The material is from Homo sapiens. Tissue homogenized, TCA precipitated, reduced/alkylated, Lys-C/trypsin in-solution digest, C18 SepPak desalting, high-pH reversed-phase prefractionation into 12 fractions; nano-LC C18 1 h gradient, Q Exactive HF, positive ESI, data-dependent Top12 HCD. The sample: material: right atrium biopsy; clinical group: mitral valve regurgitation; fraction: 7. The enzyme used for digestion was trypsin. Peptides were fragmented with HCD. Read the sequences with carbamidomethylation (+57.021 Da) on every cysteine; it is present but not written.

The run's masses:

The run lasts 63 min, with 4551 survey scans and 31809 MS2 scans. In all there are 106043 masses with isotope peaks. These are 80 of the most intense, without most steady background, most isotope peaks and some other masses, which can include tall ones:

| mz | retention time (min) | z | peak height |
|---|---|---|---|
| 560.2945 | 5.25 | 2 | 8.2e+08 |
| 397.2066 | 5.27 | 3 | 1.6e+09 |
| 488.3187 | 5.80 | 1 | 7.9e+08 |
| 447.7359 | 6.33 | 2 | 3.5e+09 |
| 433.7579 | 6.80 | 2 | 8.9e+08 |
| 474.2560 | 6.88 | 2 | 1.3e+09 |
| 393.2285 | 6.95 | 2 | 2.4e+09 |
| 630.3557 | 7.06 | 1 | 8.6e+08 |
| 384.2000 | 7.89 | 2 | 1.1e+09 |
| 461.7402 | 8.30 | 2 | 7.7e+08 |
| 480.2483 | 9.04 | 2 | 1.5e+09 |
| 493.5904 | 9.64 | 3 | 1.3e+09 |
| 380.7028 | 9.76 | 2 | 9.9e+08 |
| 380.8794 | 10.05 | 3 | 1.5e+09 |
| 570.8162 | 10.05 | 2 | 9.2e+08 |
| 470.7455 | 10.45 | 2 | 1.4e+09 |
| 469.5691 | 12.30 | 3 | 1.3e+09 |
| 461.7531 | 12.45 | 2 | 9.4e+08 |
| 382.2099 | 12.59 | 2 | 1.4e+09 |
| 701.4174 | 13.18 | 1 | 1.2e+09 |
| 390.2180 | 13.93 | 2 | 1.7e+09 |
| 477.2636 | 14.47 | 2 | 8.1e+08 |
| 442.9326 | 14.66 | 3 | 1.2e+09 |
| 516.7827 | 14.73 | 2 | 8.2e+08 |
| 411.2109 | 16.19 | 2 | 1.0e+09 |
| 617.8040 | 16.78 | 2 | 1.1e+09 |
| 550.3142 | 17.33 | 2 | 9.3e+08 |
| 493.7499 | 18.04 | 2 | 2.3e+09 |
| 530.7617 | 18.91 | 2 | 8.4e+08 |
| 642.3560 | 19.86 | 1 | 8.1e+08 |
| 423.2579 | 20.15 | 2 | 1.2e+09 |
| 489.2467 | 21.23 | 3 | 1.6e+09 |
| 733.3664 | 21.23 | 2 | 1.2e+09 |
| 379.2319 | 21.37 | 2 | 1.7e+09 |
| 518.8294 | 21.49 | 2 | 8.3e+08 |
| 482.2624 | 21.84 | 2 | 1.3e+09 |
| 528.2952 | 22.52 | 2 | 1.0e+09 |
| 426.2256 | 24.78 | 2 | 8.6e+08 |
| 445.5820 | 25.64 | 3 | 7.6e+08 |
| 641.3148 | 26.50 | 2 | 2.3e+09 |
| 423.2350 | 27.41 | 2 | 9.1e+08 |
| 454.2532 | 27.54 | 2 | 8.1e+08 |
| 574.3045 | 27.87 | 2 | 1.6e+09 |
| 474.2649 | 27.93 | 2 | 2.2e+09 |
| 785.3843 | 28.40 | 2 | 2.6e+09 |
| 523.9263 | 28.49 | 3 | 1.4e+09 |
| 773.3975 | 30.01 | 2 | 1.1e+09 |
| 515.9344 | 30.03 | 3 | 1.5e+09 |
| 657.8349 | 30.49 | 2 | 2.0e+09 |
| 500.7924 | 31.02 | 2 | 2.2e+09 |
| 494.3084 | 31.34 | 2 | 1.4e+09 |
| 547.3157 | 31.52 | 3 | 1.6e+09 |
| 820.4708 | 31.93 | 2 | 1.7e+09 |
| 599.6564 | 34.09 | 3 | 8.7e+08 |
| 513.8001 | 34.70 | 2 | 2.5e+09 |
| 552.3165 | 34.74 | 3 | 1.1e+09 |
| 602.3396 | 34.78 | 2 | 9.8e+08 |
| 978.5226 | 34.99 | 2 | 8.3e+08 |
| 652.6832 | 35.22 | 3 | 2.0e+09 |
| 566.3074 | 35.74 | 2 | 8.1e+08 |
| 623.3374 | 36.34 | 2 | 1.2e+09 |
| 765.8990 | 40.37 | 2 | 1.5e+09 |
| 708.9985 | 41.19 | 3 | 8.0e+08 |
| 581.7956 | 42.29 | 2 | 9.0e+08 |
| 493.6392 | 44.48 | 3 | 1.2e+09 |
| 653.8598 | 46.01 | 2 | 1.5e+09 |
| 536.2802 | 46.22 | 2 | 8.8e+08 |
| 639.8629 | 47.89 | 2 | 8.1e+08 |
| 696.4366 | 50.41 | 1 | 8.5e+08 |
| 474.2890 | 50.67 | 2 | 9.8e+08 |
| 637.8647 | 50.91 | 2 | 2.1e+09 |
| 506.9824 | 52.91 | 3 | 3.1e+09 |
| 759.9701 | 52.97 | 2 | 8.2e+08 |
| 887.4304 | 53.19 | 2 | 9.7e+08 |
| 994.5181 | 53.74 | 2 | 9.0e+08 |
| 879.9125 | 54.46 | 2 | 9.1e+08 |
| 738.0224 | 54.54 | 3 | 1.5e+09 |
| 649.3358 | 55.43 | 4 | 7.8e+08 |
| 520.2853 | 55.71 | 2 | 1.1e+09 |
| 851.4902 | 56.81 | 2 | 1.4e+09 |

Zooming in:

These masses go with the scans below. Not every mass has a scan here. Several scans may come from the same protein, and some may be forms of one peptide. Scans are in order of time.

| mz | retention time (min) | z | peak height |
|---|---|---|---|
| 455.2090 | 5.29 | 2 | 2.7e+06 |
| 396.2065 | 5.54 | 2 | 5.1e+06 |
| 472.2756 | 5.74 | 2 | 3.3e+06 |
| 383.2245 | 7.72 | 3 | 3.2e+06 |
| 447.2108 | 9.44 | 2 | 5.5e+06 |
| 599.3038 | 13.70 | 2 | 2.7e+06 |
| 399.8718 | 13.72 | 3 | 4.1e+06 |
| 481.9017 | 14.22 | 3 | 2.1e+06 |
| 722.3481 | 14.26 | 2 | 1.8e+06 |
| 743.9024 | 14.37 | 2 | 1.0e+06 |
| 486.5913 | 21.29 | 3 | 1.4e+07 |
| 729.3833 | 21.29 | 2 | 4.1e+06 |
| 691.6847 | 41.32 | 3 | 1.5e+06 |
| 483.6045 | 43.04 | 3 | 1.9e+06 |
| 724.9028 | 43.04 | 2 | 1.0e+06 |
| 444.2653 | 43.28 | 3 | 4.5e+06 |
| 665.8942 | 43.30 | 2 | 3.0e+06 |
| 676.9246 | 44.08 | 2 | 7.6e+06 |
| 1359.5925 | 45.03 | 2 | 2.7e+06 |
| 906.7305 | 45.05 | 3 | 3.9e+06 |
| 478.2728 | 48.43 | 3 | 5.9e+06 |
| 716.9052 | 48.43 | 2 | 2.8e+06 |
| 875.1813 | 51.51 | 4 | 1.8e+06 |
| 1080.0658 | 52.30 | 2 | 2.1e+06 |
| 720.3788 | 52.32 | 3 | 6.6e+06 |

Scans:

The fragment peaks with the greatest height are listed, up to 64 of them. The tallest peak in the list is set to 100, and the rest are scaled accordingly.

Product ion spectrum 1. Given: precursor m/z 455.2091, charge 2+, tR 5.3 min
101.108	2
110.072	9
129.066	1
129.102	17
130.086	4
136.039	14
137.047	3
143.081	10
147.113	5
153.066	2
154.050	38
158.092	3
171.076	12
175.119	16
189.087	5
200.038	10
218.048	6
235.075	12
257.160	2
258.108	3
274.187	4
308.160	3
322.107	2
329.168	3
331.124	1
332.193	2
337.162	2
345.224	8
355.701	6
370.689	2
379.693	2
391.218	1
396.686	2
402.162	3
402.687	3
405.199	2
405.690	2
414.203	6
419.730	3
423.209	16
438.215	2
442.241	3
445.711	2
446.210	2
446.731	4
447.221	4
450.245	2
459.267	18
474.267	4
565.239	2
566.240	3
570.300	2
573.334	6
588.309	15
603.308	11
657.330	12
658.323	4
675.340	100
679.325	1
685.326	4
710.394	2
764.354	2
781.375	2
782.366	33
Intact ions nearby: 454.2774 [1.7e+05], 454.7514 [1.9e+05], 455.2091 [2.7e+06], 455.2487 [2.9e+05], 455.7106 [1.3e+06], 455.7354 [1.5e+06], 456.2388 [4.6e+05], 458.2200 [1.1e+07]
Possible sequences: {"SM(+15.99)SENAVR": "confident, 99%"}
Source protein: Mitochondrial fission factor (MFF, Q9GZY8)
Annotation: y6 = 675.340 | y4 = 459.267 | y1 = 175.119 | parent-CH4SO^2 = 423.209 | y5 = 588.309 | y6-H2O = 657.330 | b2-CH4SO = 171.076 | b2 = 235.075 | y3 = 345.224 | y2 = 274.187 | SENA internal = 402.162 | y4-NH3 = 442.241 | y6-H2O^2 = 329.168 | b3-CH4SO = 258.108 | y7-H2O^2 = 402.687 | y1-NH3 = 158.092 | y2-NH3 = 257.160 | y5-H2O = 570.300 | b3 = 322.107 | SEN internal = 331.124

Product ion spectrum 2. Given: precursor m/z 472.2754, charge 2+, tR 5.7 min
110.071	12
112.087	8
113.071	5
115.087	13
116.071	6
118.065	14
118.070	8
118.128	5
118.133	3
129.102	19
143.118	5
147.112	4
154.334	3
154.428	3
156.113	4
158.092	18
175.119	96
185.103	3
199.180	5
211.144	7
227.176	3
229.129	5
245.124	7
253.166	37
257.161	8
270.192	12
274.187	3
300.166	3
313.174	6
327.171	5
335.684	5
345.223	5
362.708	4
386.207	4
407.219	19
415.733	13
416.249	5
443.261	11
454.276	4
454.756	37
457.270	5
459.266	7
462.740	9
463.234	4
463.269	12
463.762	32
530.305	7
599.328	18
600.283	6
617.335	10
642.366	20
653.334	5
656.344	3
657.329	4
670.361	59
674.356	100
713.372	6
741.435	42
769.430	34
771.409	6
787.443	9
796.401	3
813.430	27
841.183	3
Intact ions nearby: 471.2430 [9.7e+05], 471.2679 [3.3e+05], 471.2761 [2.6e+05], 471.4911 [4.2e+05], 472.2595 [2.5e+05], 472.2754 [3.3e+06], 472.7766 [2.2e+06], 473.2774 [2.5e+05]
Possible sequences: {"LRGSANAVR": "confident, 99%"}
Source protein: Mitochondrial import inner membrane translocase subunit Tim17-B (TIMM17B, O60830)
Annotation: y7 = 674.356 | y1 = 175.119 | b7 = 670.361 | a8 = 741.435 | b2-NH3 = 253.166 | b8 = 769.430 | parent-NH3^2 = 463.762 | y8-NH3 = 813.430 | a7 = 642.366 | y8-NH3^2 = 407.219 | y1-NH3 = 158.092 | b6 = 599.328 | y8^2 = 415.733 | parent-H2O^2 = 463.269 | b2 = 270.192 | y6 = 617.335 | y2-NH3 = 257.161 | Imm-R-NH3 = 112.087 | y5 = 530.305 | y4 = 459.266 | y3 = 345.223 | b7-NH3^2 = 327.171 | b7^2 = 335.684 | b7-NH3 = 653.334 | y7-NH3 = 657.329 | y7-H2O = 656.344 | y2 = 274.187 | b6^2 = 300.166

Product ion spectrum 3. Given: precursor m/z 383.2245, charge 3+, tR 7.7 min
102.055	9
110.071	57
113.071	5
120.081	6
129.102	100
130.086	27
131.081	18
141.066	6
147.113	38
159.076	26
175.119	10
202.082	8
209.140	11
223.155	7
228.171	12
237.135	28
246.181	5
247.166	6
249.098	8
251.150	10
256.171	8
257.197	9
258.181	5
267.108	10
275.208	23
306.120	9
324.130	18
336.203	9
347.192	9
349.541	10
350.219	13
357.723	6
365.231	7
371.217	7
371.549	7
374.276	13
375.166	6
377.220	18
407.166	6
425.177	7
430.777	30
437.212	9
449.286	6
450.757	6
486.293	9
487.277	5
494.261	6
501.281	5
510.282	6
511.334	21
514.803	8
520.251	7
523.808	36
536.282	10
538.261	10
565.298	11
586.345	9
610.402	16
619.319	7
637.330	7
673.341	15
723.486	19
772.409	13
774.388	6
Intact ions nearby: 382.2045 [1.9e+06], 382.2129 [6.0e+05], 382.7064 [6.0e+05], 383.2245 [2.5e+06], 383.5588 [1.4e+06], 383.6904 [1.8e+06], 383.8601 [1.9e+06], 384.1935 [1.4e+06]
Possible sequences: {"TGEHLVHVKK": "confident, 99%"}
Source protein: Filamin-A (FLNA, P21333)
Annotation: y1-H2O = 129.102 | Imm-H = 110.071 | y1 = 147.113 | y9^2 = 523.808 | y7^2 = 430.777 | VH internal = 237.135 | y1-NH3 = 130.086 | b2 = 159.076 | y2 = 275.208 | y4 = 511.334 | y6 = 723.486 | GEH internal = 324.130 | parent-H2O^3 = 377.220 | a2 = 131.081 | y5 = 610.402 | y3 = 374.276 | HLV internal = 350.219 | VK internal = 228.171 | VH-CO internal = 209.140 | EH internal = 267.108 | b5 = 538.261 | HL internal = 251.150 | y9^3 = 349.541 | GEHL internal = 437.212 | Imm-E = 102.055 | y8-H2O^2 = 486.293 | y2-H2O = 257.197 | VHV internal = 336.203 | GEH-H2O internal = 306.120 | EH-H2O internal = 249.098 | y9-H2O^2 = 514.803 | y4^2 = 256.171 | b6 = 637.330 | b4 = 425.177 | b5-H2O = 520.251 | HVK internal = 365.231 | HL-CO internal = 223.155 | b6-H2O = 619.319 | b4-H2O = 407.166 | b2-H2O = 141.066 | b7 = 774.388 | LVHV internal = 449.286 | b9^2 = 501.281 | y2-NH3 = 258.181 | HLVH internal = 487.277

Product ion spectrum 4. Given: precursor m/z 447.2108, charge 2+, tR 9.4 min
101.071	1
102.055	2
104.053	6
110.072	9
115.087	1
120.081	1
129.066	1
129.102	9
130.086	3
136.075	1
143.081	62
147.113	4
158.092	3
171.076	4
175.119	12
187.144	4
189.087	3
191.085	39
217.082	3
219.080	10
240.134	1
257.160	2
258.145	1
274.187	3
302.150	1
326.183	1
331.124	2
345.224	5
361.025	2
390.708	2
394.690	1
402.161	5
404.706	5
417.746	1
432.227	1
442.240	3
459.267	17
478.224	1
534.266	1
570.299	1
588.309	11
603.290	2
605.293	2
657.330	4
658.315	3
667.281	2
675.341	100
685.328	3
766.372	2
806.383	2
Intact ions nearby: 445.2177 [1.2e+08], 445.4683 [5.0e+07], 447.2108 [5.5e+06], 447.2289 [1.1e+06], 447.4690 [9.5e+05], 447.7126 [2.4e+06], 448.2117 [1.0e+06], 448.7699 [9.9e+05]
Compared with scan 1, this peptide measures about 16.00 Da lighter. The peaks in common include that scan's y1, y2, y3, y4, y5 and y6. Moved by the same mass: that scan's b2 to 219.080.
Possible sequences: {"SMSENAVR": "confident, 99%"}
Source protein: Mitochondrial fission factor (MFF, Q9GZY8)
Annotation: y6 = 675.341 | a2 = 191.085 | y4 = 459.267 | y1 = 175.119 | y5 = 588.309 | b2 = 219.080 | Imm-M = 104.053 | y3 = 345.224 | SENA internal = 402.161 | y6-H2O = 657.330 | SE internal = 217.082 | y4-NH3 = 442.240 | y2 = 274.187 | SE-CO internal = 189.087 | y6-NH3 = 658.315 | y1-NH3 = 158.092 | SEN internal = 331.124 | y2-NH3 = 257.160 | y7 = 806.383 | Imm-E = 102.055 | y5-H2O = 570.299 | y7-H2O^2 = 394.690

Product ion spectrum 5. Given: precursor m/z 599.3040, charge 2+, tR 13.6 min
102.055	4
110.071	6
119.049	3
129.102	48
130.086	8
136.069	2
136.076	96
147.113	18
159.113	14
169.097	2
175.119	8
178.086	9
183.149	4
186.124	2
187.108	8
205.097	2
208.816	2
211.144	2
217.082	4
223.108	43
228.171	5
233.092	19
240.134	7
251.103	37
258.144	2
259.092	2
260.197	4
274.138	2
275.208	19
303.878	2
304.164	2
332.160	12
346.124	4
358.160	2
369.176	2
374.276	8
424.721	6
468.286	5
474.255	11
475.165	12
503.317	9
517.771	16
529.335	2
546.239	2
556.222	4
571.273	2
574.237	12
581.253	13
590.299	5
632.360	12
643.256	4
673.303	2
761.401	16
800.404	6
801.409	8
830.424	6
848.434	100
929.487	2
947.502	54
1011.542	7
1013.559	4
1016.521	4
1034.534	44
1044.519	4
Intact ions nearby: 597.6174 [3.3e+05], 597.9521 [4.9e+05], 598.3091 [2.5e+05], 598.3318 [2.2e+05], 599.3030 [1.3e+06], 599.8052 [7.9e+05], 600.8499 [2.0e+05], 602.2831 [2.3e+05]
Possible sequences: {"YSVSEEEVKK": "confident, 99%"}
Source protein: Uveal autoantigen with coiled-coil domains and ankyrin repeats (UACA, Q9BZF9)
Annotation: y7 = 848.434 | Imm-Y = 136.076 | y8 = 947.502 | y1-H2O = 129.102 | y9 = 1034.534 | a2 = 223.108 | b2 = 251.103 | b2-H2O = 233.092 | y2 = 275.208 | y1 = 147.113 | y9^2 = 517.771 | y6 = 761.401 | SV-CO internal = 159.113 | y5 = 632.360 | SEEE internal = 475.165 | b3-H2O = 332.160 | y8^2 = 474.255 | y4 = 503.317 | y3 = 374.276 | SV internal = 187.108 | y1-NH3 = 130.086 | y7-H2O = 830.424 | y7^2 = 424.721 | parent-H2O^2 = 590.299 | VK internal = 228.171 | SE internal = 217.082 | Imm-E = 102.055 | SEE internal = 346.124 | y9-H2O = 1016.521 | EEV internal = 358.160 | EE internal = 259.092 | SV-H2O internal = 169.097 | y8-H2O = 929.487 | SVS internal = 274.138

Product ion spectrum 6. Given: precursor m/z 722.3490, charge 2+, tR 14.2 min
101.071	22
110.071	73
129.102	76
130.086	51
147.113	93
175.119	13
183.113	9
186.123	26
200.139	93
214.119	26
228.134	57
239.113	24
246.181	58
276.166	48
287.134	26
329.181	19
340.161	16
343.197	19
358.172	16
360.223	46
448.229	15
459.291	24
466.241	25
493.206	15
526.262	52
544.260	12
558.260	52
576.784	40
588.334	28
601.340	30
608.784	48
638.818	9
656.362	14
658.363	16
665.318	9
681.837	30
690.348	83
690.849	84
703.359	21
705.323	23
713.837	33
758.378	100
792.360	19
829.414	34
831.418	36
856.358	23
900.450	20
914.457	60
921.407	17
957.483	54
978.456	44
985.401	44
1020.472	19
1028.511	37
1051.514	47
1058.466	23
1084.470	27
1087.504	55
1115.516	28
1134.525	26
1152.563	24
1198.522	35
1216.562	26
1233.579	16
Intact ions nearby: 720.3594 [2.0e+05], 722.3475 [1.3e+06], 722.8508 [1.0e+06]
Possible sequences: {"NLTHM(+15.99)QDEVNVK": "confident, 99%"}
Source protein: Uveal autoantigen with coiled-coil domains and ankyrin repeats (UACA, Q9BZF9)
Annotation: y1 = 147.113 | a2 = 200.139 | parent-CH4SO^2 M+1 = 690.849 | parent-CH4SO^2 = 690.348 | y1-H2O = 129.102 | Imm-H = 110.071 | y8-CH4SO = 914.457 | y2 = 246.181 | b2 = 228.134 | y9-CH4SO^2 = 526.262 | y9^2 = 558.260 | y1-NH3 = 130.086 | y10^2 = 608.784 | y9-CH4SO = 1051.514 | y3 = 360.223 | y8 = 978.456 | b8 = 985.401 | y10-CH4SO^2 = 576.784 | y7 = 831.418 | b10 = 1198.522 | parent-NH3^2 = 713.837 | y5 = 588.334 | y9 = 1115.516 | b9 = 1084.470 | VN internal = 214.119 | VN-CO internal = 186.123 | y10 = 1216.562 | b4 = 466.241 | TH internal = 239.113 | y4 = 459.291 | y10-CH4SO = 1152.563 | b7 = 856.358 | Imm-Q = 101.071 | y6 = 703.359 | y3-NH3 = 343.197 | b7-CH4SO = 792.360 | b3 = 329.181 | b9-CH4SO = 1020.472 | b8-CH4SO = 921.407 | b11-CH4SO = 1233.579 | b4-H2O = 448.229 | b8^2 = 493.206

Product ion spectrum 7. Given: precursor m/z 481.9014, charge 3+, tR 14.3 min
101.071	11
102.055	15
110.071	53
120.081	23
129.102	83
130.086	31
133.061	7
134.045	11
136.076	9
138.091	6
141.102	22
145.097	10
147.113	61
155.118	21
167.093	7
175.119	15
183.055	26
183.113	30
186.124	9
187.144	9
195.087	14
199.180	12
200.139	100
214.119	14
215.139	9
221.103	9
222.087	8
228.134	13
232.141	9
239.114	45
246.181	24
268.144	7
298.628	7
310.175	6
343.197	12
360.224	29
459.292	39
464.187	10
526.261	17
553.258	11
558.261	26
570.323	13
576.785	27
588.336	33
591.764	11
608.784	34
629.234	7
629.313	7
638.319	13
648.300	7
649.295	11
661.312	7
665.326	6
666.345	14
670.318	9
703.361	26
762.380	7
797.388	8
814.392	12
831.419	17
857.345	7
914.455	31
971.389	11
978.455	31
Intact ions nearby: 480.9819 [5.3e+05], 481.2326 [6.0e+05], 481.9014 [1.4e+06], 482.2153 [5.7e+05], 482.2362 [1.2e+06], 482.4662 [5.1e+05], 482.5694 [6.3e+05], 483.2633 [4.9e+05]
The same neutral mass as scan 6, in a different charge state and at about the same time. The peaks in common include scan 6's y3, y4, y5, y6, y7, y8, y9^2 and y10^2.
Possible sequences: {"NLTHM(+15.99)QDEVNVK": "confident, 99%"}
Source protein: Uveal autoantigen with coiled-coil domains and ankyrin repeats (UACA, Q9BZF9)
Annotation: a2 = 200.139 | y1-H2O = 129.102 | y1 = 147.113 | Imm-H = 110.071 | TH internal = 239.114 | y4 = 459.292 | y10^2 = 608.784 | y5 = 588.336 | y8-CH4SO = 914.455 | y8 = 978.455 | y1-NH3 = 130.086 | y3 = 360.224 | y10-CH4SO^2 = 576.785 | y6 = 703.361 | y9^2 = 558.261 | y2 = 246.181 | y9-CH4SO^2 = 526.261 | y7 = 831.419 | Imm-E = 102.055 | VN internal = 214.119 | y5-H2O = 570.323 | b2 = 228.134 | y3-NH3 = 343.197 | y7-NH3 = 814.392 | Imm-Q = 101.071 | b11^2 = 649.295 | TH-H2O internal = 221.103 | VN-CO internal = 186.124 | LT internal = 215.139 | LT-CO internal = 187.144 | b5-NH3^2 = 298.628 | y11^2 = 665.326

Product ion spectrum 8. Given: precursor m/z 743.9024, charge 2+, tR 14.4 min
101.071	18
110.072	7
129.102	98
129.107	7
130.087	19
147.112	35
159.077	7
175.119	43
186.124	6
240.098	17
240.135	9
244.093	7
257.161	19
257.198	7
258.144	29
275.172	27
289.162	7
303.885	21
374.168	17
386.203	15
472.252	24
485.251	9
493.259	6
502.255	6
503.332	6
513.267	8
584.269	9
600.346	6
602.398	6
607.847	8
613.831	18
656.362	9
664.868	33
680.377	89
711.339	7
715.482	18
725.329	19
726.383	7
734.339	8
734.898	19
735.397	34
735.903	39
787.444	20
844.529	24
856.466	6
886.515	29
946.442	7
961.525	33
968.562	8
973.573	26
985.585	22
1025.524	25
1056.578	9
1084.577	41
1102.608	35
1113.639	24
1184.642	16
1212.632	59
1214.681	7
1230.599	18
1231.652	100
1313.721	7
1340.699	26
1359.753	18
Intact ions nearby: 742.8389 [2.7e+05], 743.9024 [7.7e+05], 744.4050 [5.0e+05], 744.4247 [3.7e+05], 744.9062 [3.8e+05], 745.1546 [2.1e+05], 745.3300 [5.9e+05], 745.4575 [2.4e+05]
Possible sequences: {"SANTQVVREVQQK": "confident, 99%"}
Source protein: Rho GTPase-activating protein 1 (ARHGAP1, Q07960)
Annotation: y1-H2O = 129.102 | b11 = 1212.632 | b10 = 1084.577 | parent-NH3^2 M+1 = 735.903 | y1 = 147.112 | parent-NH3^2 = 735.397 | y11^2 = 664.868 | y7 = 886.515 | y2-NH3 = 258.144 | y2 = 275.172 | b12 = 1340.699 | y9 = 1113.639 | y8 = 985.585 | y6 = 787.444 | parent-H2O^2 = 734.898 | y1-NH3 = 130.087 | y2-H2O = 257.161 | Imm-Q = 101.071 | b4 = 374.168 | a11 = 1184.642 | y3-NH3 = 386.203 | y11-NH3^2 = 656.362 | a10 = 1056.578 | b6-NH3 = 584.269 | y10^2 = 607.847 | y8-NH3 = 968.562 | b2 = 159.077 | y10 = 1214.681 | b9^2 = 493.259 | b8 = 856.466

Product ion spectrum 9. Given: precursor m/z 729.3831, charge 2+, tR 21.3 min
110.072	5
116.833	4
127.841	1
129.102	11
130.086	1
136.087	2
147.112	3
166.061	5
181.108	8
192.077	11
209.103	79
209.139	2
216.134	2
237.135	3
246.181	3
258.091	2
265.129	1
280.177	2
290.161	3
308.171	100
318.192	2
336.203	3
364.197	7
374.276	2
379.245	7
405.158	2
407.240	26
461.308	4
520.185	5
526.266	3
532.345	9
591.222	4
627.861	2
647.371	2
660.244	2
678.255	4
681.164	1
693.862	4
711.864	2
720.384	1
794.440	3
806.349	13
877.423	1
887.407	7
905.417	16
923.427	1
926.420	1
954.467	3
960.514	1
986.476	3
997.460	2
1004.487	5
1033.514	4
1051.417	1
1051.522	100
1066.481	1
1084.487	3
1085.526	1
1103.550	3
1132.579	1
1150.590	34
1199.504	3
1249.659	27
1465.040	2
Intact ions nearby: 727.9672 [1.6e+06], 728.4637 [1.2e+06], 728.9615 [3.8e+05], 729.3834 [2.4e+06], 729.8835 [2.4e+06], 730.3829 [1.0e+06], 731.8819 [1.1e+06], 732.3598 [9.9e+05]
Possible sequences: {"AHVVPCFDASKVK": "confident, 99%"}
Source protein: Filamin-A (FLNA, P21333)
Annotation: b3 = 308.171 | y9 = 1051.522 | b2 = 209.103 | y10 = 1150.590 | y11 = 1249.659 | b4 = 407.240 | y1-H2O = 129.102 | y5 = 532.345 | a2 = 181.108 | a4 = 379.245 | PCFD internal = 520.185 | Imm-H = 110.072 | y9-H2O = 1033.514 | PCFDAS internal = 678.255 | PCFDA internal = 591.222 | y4 = 461.308 | y12^2 = 693.862 | b3-H2O = 290.161 | y2 = 246.181 | y7 = 794.440 | y1 = 147.112 | y8 = 954.467 | HVV internal = 336.203 | y9^2 = 526.266 | HV internal = 237.135 | b10 = 1084.487 | a3 = 280.177 | y6 = 647.371 | SK internal = 216.134 | y3 = 374.276 | PC internal = 258.091 | HV-CO internal = 209.139 | b9 = 997.460 | PCF internal = 405.158 | y1-NH3 = 130.086 | b10-H2O = 1066.481 | y10-H2O = 1132.579 | b8 = 926.420

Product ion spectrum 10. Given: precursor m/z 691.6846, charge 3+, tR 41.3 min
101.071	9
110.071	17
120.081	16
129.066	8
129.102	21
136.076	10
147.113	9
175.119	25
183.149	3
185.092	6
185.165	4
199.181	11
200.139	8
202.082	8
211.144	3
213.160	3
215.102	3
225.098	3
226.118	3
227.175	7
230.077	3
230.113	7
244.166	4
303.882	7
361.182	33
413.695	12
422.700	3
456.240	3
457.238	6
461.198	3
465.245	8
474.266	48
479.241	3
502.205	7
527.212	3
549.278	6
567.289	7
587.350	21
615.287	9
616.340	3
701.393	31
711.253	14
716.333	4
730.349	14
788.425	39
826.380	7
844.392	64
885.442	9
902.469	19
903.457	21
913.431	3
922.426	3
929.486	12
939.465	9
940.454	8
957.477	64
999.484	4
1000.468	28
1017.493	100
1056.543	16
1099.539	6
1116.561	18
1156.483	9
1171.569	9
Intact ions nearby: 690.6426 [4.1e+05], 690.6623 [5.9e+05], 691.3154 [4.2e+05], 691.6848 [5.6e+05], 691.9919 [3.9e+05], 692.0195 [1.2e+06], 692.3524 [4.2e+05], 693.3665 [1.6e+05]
Possible sequences: {"GATLSHYNIVN(+0.98)NSNILGER": "leaning, 70%", "GATLSHYNIVNN(+0.98)SNILGER": "doubtful, 25%"}
Source protein: Medium-chain acyl-CoA ligase ACSF2, mitochondrial (ACSF2, Q96CM8)
Annotation (top candidate): y9 = 1017.493 | b8 = 844.392 | b9 = 957.477 | y4 = 474.266 | y7 = 788.425 | y3 = 361.182 | y6 = 701.393 | y9-NH3 = 1000.468 | y1 = 175.119 | y5 = 587.350 | y8 = 902.469 | y10 = 1116.561 | Imm-H = 110.071 | b10 = 1056.543 | b7 = 730.349 | a9 = 929.486 | b8-H2O^2 = 413.695 | IL-CO internal = 199.181 | Imm-Y = 136.076 | b11 = 1171.569 | b9-H2O = 939.465 | a2 = 101.071 | b17^2 = 885.442 | b2 = 129.066 | NS internal = 202.082 | b9-NH3 = 940.454 | b8-H2O = 826.380 | IL internal = 227.175 | b3 = 230.113 | b6 = 567.289 | SHYN internal = 502.205 | y10-NH3 = 1099.539 | y4-NH3 = 457.238 | b6-H2O = 549.278 | y9-H2O = 999.484 | IV-CO internal = 185.165 | VN(+0.98) internal = 215.102 | IV internal = 213.160 | b9^2 = 479.241 | N(+0.98)N internal = 230.077 | SH internal = 225.098 | b8^2 = 422.700

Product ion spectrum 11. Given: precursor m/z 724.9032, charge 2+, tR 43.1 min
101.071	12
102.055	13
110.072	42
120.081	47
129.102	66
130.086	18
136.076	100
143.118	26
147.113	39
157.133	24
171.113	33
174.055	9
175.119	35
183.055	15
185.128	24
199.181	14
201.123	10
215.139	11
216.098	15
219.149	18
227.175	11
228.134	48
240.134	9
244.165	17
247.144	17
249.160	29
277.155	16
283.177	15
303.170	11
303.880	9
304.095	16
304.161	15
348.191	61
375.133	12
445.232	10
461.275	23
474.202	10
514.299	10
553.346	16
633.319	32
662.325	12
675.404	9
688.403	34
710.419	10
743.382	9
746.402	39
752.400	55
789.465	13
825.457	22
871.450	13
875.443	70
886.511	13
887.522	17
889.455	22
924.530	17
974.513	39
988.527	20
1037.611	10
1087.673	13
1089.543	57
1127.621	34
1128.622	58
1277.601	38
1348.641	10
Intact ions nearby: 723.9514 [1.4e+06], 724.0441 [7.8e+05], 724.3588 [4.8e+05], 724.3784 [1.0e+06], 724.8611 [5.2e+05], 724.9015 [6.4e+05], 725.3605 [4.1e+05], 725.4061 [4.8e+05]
Possible sequences: {"ALYIVHPTM(+15.99)FIK": "confident, 99%"}
Source protein: Rho GTPase-activating protein 1 (ARHGAP1, Q07960)
Annotation: Imm-Y = 136.076 | y1-H2O = 129.102 | b3 = 348.191 | y6 = 752.400 | Imm-F = 120.081 | Imm-H = 110.072 | y1 = 147.113 | y6-CH4SO = 688.403 | a2 = 157.133 | b2 = 185.128 | b4 = 461.275 | y7-CH4SO = 825.457 | y7 = 889.455 | y8 = 988.527 | y1-NH3 = 130.086 | y8-CH4SO = 924.530 | y7-H2O = 871.450 | y9-CH4SO = 1037.611 | y7^2 = 445.232
Probable co-eluting peptide: VAGMDVELTVEER (2+), giving b2 = 171.113 | y1 = 175.119 | b3 = 228.134 | y2 = 304.161 | b5 = 474.202 | y5 = 633.319 | y6 = 746.402 | y7 = 875.443 | y8 = 974.513 | y9 = 1089.543 | y11 = 1277.601 | y12 = 1348.641

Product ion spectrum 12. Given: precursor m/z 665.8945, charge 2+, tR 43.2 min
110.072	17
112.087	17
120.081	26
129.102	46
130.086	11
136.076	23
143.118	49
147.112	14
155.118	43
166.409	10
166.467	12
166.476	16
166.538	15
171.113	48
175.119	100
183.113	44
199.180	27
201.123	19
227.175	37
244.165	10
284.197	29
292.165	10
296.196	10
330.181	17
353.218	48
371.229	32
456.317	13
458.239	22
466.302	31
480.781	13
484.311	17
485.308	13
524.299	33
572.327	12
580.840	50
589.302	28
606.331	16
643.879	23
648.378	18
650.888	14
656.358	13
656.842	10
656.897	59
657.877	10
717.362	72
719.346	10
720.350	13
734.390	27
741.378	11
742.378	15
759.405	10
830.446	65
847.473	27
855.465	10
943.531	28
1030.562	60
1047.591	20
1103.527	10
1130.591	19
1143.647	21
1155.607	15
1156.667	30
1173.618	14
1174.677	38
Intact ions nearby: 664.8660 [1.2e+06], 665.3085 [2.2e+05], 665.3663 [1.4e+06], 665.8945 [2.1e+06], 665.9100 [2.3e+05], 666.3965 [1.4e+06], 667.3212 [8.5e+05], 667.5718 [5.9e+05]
Possible sequences: {"GILSLIQSSTRR": "confident, 99%"}
Source protein: Mitochondrial fission factor (MFF, Q9GZY8)
Annotation: y1 = 175.119 | y6-NH3 = 717.362 | y7-NH3 = 830.446 | y9-NH3 = 1030.562 | y10^2 = 580.840 | a2 = 143.118 | b4-H2O = 353.218 | b2 = 171.113 | LS-H2O internal = 183.113 | IL internal = 227.175 | y9^2 = 524.299 | b4 = 371.229 | b5-H2O = 466.302 | b11 = 1156.667 | b3 = 284.197 | y8-NH3 = 943.531 | y5-NH3 = 589.302 | y7 = 847.473 | y6 = 734.390 | IL-CO internal = 199.180 | y10-NH3 = 1143.647 | y9 = 1047.591 | LS internal = 201.123 | b5 = 484.311 | Imm-R-NH3 = 112.087 | y5 = 606.331 | y8^2 = 480.781 | a5 = 456.317 | y10-NH3^2 = 572.327

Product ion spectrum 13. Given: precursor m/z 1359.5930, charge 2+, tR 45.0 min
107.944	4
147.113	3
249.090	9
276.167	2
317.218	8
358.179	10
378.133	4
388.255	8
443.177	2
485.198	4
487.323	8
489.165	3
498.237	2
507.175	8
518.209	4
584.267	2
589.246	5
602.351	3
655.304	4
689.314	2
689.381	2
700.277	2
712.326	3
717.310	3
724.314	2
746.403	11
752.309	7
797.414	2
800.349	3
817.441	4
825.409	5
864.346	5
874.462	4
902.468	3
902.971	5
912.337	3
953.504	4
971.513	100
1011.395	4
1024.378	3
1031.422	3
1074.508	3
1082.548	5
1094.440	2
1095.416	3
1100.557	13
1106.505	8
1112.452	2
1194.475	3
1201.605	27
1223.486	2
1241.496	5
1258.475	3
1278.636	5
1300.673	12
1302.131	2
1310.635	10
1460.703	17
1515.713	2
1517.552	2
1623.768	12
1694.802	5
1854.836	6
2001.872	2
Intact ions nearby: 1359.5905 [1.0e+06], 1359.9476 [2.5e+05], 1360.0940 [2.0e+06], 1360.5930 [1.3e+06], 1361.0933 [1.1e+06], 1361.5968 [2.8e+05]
Possible sequences: {"M(+15.99)TEEPLM(+15.99)CAYCVTEPGAGSDVAGIK": "confident, 99%"}
Source protein: Medium-chain specific acyl-CoA dehydrogenase, mitochondrial (ACADM, P11310)
Annotation: y11 = 971.513 | y13 = 1201.605 | y15 = 1460.703 | y12 = 1100.557 | y16 = 1623.768 | y14 = 1300.673 | y8 = 746.403 | PLM(+15.99) internal = 358.179 | b2 = 249.090 | y4 = 388.255 | y21^2 = 1106.505 | b4 = 507.175 | y5 = 487.323 | y3 = 317.218 | PLM(+15.99)CAY internal = 752.309 | y18 = 1854.836 | PLM(+15.99)CA internal = 589.246 | y17 = 1694.802 | y12-H2O = 1082.548 | b7 = 864.346 | b3 = 378.133 | y10 = 874.462 | PGAGSD internal = 485.198 | y11-H2O = 953.504 | y9 = 817.441 | PLM(+15.99)C internal = 518.209 | b9 = 1095.416 | b4-H2O = 489.165 | b6 = 717.310 | y21-CH4SO^2 = 1074.508 | b10 = 1258.475 | y1 = 147.113 | b7-CH4SO = 800.349 | y6 = 602.351 | b9-CH4SO = 1031.422 | b10-CH4SO = 1194.475 | b8 = 1024.378 | b4-CH4SO = 443.177 | y7 = 689.381 | y19 = 2001.872 | a6 = 689.314

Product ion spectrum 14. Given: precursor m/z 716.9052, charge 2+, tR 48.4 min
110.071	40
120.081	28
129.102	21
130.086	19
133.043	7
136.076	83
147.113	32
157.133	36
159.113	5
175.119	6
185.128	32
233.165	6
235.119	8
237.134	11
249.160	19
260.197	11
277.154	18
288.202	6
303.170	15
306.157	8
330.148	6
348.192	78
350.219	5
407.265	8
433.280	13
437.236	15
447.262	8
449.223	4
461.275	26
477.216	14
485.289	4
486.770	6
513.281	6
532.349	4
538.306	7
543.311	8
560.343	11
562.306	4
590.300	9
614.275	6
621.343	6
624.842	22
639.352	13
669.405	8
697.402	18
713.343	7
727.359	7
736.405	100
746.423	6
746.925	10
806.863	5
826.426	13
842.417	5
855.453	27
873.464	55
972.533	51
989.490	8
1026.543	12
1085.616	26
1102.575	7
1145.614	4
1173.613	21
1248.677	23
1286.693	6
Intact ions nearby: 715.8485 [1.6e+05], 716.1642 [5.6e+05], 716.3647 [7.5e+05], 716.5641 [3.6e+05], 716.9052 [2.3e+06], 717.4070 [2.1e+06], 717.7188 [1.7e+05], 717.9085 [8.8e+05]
Compared with scan 11, the neutral mass is about 16.00 Da lighter. Recurring here: that scan's b2, b3, b4 and y1. Shifted by that mass, divided by the ion's charge: scan 11's y6 to 736.405, y7 to 873.464, y7^2 to 437.236, y8 to 972.533.
Possible sequences: {"ALYIVHPTMFIK": "confident, 99%"}
Source protein: Rho GTPase-activating protein 1 (ARHGAP1, Q07960)
Annotation: y6 = 736.405 | Imm-Y = 136.076 | b3 = 348.192 | y7 = 873.464 | y8 = 972.533 | Imm-H = 110.071 | a2 = 157.133 | y1 = 147.113 | b2 = 185.128 | Imm-F = 120.081 | y7-H2O = 855.453 | b4 = 461.275 | y9 = 1085.616 | y10 = 1248.677 | y10^2 = 624.842 | y1-H2O = 129.102 | b10 = 1173.613 | LY-CO internal = 249.160 | y1-NH3 = 130.086 | LY internal = 277.154 | b6 = 697.402 | y7^2 = 437.236 | PTMF internal = 477.216 | a4 = 433.280 | y5 = 639.352 | b9 = 1026.543 | b5 = 560.343 | y2 = 260.197 | VH internal = 237.134 | PTMFI internal = 590.300 | y3 = 407.265 | HP internal = 235.119 | y9^2 = 543.311 | a6 = 669.405 | y4 = 538.306 | PTM internal = 330.148 | y8^2 = 486.770 | YIVH internal = 513.281 | y5-H2O = 621.343 | b11 = 1286.693 | IVH internal = 350.219 | a5 = 532.349 | a10 = 1145.614

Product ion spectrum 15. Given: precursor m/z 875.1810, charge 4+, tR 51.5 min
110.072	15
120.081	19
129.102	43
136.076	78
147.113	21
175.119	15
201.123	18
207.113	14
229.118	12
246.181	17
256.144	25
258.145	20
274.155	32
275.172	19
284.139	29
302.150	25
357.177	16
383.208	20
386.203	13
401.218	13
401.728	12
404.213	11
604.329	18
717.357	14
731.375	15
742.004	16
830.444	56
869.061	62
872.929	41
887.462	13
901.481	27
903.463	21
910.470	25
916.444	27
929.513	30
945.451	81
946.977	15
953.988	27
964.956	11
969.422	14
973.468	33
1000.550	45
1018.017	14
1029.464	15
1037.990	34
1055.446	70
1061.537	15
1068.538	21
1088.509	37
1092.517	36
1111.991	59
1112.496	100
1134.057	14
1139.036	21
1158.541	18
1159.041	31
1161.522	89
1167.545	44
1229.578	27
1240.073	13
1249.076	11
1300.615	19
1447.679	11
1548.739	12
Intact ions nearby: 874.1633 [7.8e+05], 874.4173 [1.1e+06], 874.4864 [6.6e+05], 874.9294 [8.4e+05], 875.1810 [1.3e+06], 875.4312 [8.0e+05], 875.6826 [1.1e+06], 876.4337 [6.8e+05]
Possible sequences: {"INM(+15.99)KDLVVAYGTTENSPVTFAHFPEDTVEQK via the M+1 peak": "confident, 99%"}
Source protein: Medium-chain acyl-CoA ligase ACSF2, mitochondrial (ACSF2, Q96CM8)
Annotation: y8 = 945.451 | Imm-Y = 136.076 | b7 = 830.444 | b9 = 1000.550 | y21^2 = 1167.545 | y1-H2O = 129.102 | y15^2 = 872.929 | y19^2 = 1088.509 | y9 = 1092.517 | y18^2 = 1037.990 | y17^2 = 973.468 | y21-NH3^2 = 1159.041 | b8 = 929.513 | y16^2 = 916.444 | y10 = 1229.578 | y1 = 147.113 | y20^2 = 1139.036 | y2-NH3 = 258.145 | Imm-F = 120.081 | y2 = 275.172 | y11 = 1300.615 | y21-H2O^2 = 1158.541 | y5 = 604.329 | VT internal = 201.123 | VEQ internal = 357.177 | Imm-H = 110.072 | b6 = 731.375 | y22-H2O^2 = 1240.073 | y3-H2O = 386.203 | y13 = 1548.739 | DL internal = 229.118 | y3 = 404.213 | y17-NH3^2 = 964.956 | y12 = 1447.679 | y22^2 = 1249.076

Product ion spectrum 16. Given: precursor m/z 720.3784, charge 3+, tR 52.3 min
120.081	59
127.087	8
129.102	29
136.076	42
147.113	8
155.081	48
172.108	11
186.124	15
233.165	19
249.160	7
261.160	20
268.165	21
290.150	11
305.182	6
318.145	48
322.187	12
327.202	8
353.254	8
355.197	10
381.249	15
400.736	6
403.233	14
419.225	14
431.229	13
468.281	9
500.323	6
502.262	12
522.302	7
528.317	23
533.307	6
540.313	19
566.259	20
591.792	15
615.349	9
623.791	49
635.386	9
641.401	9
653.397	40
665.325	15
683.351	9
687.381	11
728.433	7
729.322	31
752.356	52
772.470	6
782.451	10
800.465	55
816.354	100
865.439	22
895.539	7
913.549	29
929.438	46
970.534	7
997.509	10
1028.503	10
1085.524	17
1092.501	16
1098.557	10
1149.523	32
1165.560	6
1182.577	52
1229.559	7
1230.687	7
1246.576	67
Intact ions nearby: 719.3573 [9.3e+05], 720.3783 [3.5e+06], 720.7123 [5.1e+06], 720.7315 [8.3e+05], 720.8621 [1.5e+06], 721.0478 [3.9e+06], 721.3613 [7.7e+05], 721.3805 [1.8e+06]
Possible sequences: {"GKSPGIIFIPGYLSYM(+15.99)NGTK": "confident, 99%"}
Source protein: Palmitoyl-protein thioesterase ABHD10, mitochondrial (ABHD10, Q9NUJ1)
Annotation: y7 = 816.354 | y11 = 1246.576 | Imm-F = 120.081 | b8 = 800.465 | y7-CH4SO = 752.356 | y11-CH4SO = 1182.577 | y11^2 = 623.791 | PGY internal = 318.145 | PG internal = 155.081 | y8 = 929.438 | Imm-Y = 136.076 | b7 = 653.397 | y10 = 1149.523 | y6 = 729.322 | y1-H2O = 129.102 | b9 = 913.549 | PGIIF internal = 528.317 | y8-CH4SO = 865.439 | PGI internal = 268.165 | y5 = 566.259 | IF internal = 261.160 | IF-CO internal = 233.165 | b6 = 540.313 | y10-CH4SO = 1085.524 | y9 = 1092.501 | y6-CH4SO = 665.325 | b2 = 186.124 | y11-CH4SO^2 = 591.792 | PGII internal = 381.249 | y4 = 419.225 | IPGY internal = 431.229 | y5-CH4SO = 502.262 | b8-H2O = 782.451 | SPGI internal = 355.197 | y9-CH4SO = 1028.503 | b7-H2O = 635.386 | PGIIFI internal = 641.401 | b7^2 = 327.202 | y1 = 147.113 | PG-CO internal = 127.087 | b12 = 1230.687 | b6-H2O = 522.302 | y11-NH3 = 1229.559 | b9-H2O = 895.539 | y3 = 305.182 | b8^2 = 400.736 | a8 = 772.470

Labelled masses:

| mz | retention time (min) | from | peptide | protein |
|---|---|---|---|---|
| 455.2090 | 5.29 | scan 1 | SM(+15.99)SENAVR | MFF |
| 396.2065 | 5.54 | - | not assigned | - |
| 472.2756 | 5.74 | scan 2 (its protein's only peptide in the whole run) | LRGSANAVR | TIMM17B (rests on one peptide) |
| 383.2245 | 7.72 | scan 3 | TGEHLVHVKK | FLNA |
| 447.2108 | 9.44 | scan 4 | SMSENAVR | MFF |
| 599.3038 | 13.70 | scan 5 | YSVSEEEVKK | UACA |
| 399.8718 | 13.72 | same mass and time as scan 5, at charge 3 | YSVSEEEVKK | UACA |
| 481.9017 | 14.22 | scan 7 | NLTHM(+15.99)QDEVNVK | UACA |
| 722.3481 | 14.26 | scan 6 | NLTHM(+15.99)QDEVNVK | UACA |
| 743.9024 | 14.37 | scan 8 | SANTQVVREVQQK | ARHGAP1 |
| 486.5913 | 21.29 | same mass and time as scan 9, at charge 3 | AHVVPCFDASKVK | FLNA |
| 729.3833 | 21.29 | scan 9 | AHVVPCFDASKVK | FLNA |
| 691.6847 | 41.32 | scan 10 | GATLSHYNIVN(+0.98)NSNILGER (site uncertain) | ACSF2 |
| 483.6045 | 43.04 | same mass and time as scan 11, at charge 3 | ALYIVHPTM(+15.99)FIK | ARHGAP1 |
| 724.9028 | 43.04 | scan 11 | ALYIVHPTM(+15.99)FIK | ARHGAP1 |
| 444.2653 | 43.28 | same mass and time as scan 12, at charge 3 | GILSLIQSSTRR | MFF |
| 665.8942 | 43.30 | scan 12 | GILSLIQSSTRR | MFF |
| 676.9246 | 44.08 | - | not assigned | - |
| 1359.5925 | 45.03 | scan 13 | M(+15.99)TEEPLM(+15.99)CAYCVTEPGAGSDVAGIK | ACADM |
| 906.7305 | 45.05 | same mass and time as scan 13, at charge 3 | M(+15.99)TEEPLM(+15.99)CAYCVTEPGAGSDVAGIK | ACADM |
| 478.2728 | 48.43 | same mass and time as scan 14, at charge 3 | ALYIVHPTMFIK | ARHGAP1 |
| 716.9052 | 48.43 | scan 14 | ALYIVHPTMFIK | ARHGAP1 |
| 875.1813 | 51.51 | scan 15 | INM(+15.99)KDLVVAYGTTENSPVTFAHFPEDTVEQK via the M+1 peak | ACSF2 |
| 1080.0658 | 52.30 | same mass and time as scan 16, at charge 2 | GKSPGIIFIPGYLSYM(+15.99)NGTK | ABHD10 |
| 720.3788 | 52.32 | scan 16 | GKSPGIIFIPGYLSYM(+15.99)NGTK | ABHD10 |

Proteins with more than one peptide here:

- Scans 1, 4 and 12: 2 peptides of Mitochondrial fission factor (MFF, Q9GZY8). These scans cover residues 155-162 and 226-237 of its 342 residues.
- Scans 3 and 9: 2 peptides of Filamin-A (FLNA, P21333). These scans cover residues 1152-1164 and 2016-2025 of its 2647 residues.
- Scans 5, 6 and 7: 2 peptides of Uveal autoantigen with coiled-coil domains and ankyrin repeats (UACA, Q9BZF9). These scans cover residues 276-287 and 1016-1025 of its 1416 residues.
- Scans 8, 11 and 14: 2 peptides of Rho GTPase-activating protein 1 (ARHGAP1, Q07960). These scans cover residues 157-168 and 284-296 of its 439 residues.
- Scans 10 and 15: 2 peptides of Medium-chain acyl-CoA ligase ACSF2, mitochondrial (ACSF2, Q96CM8). These scans cover residues 272-290 and 399-429 of its 615 residues.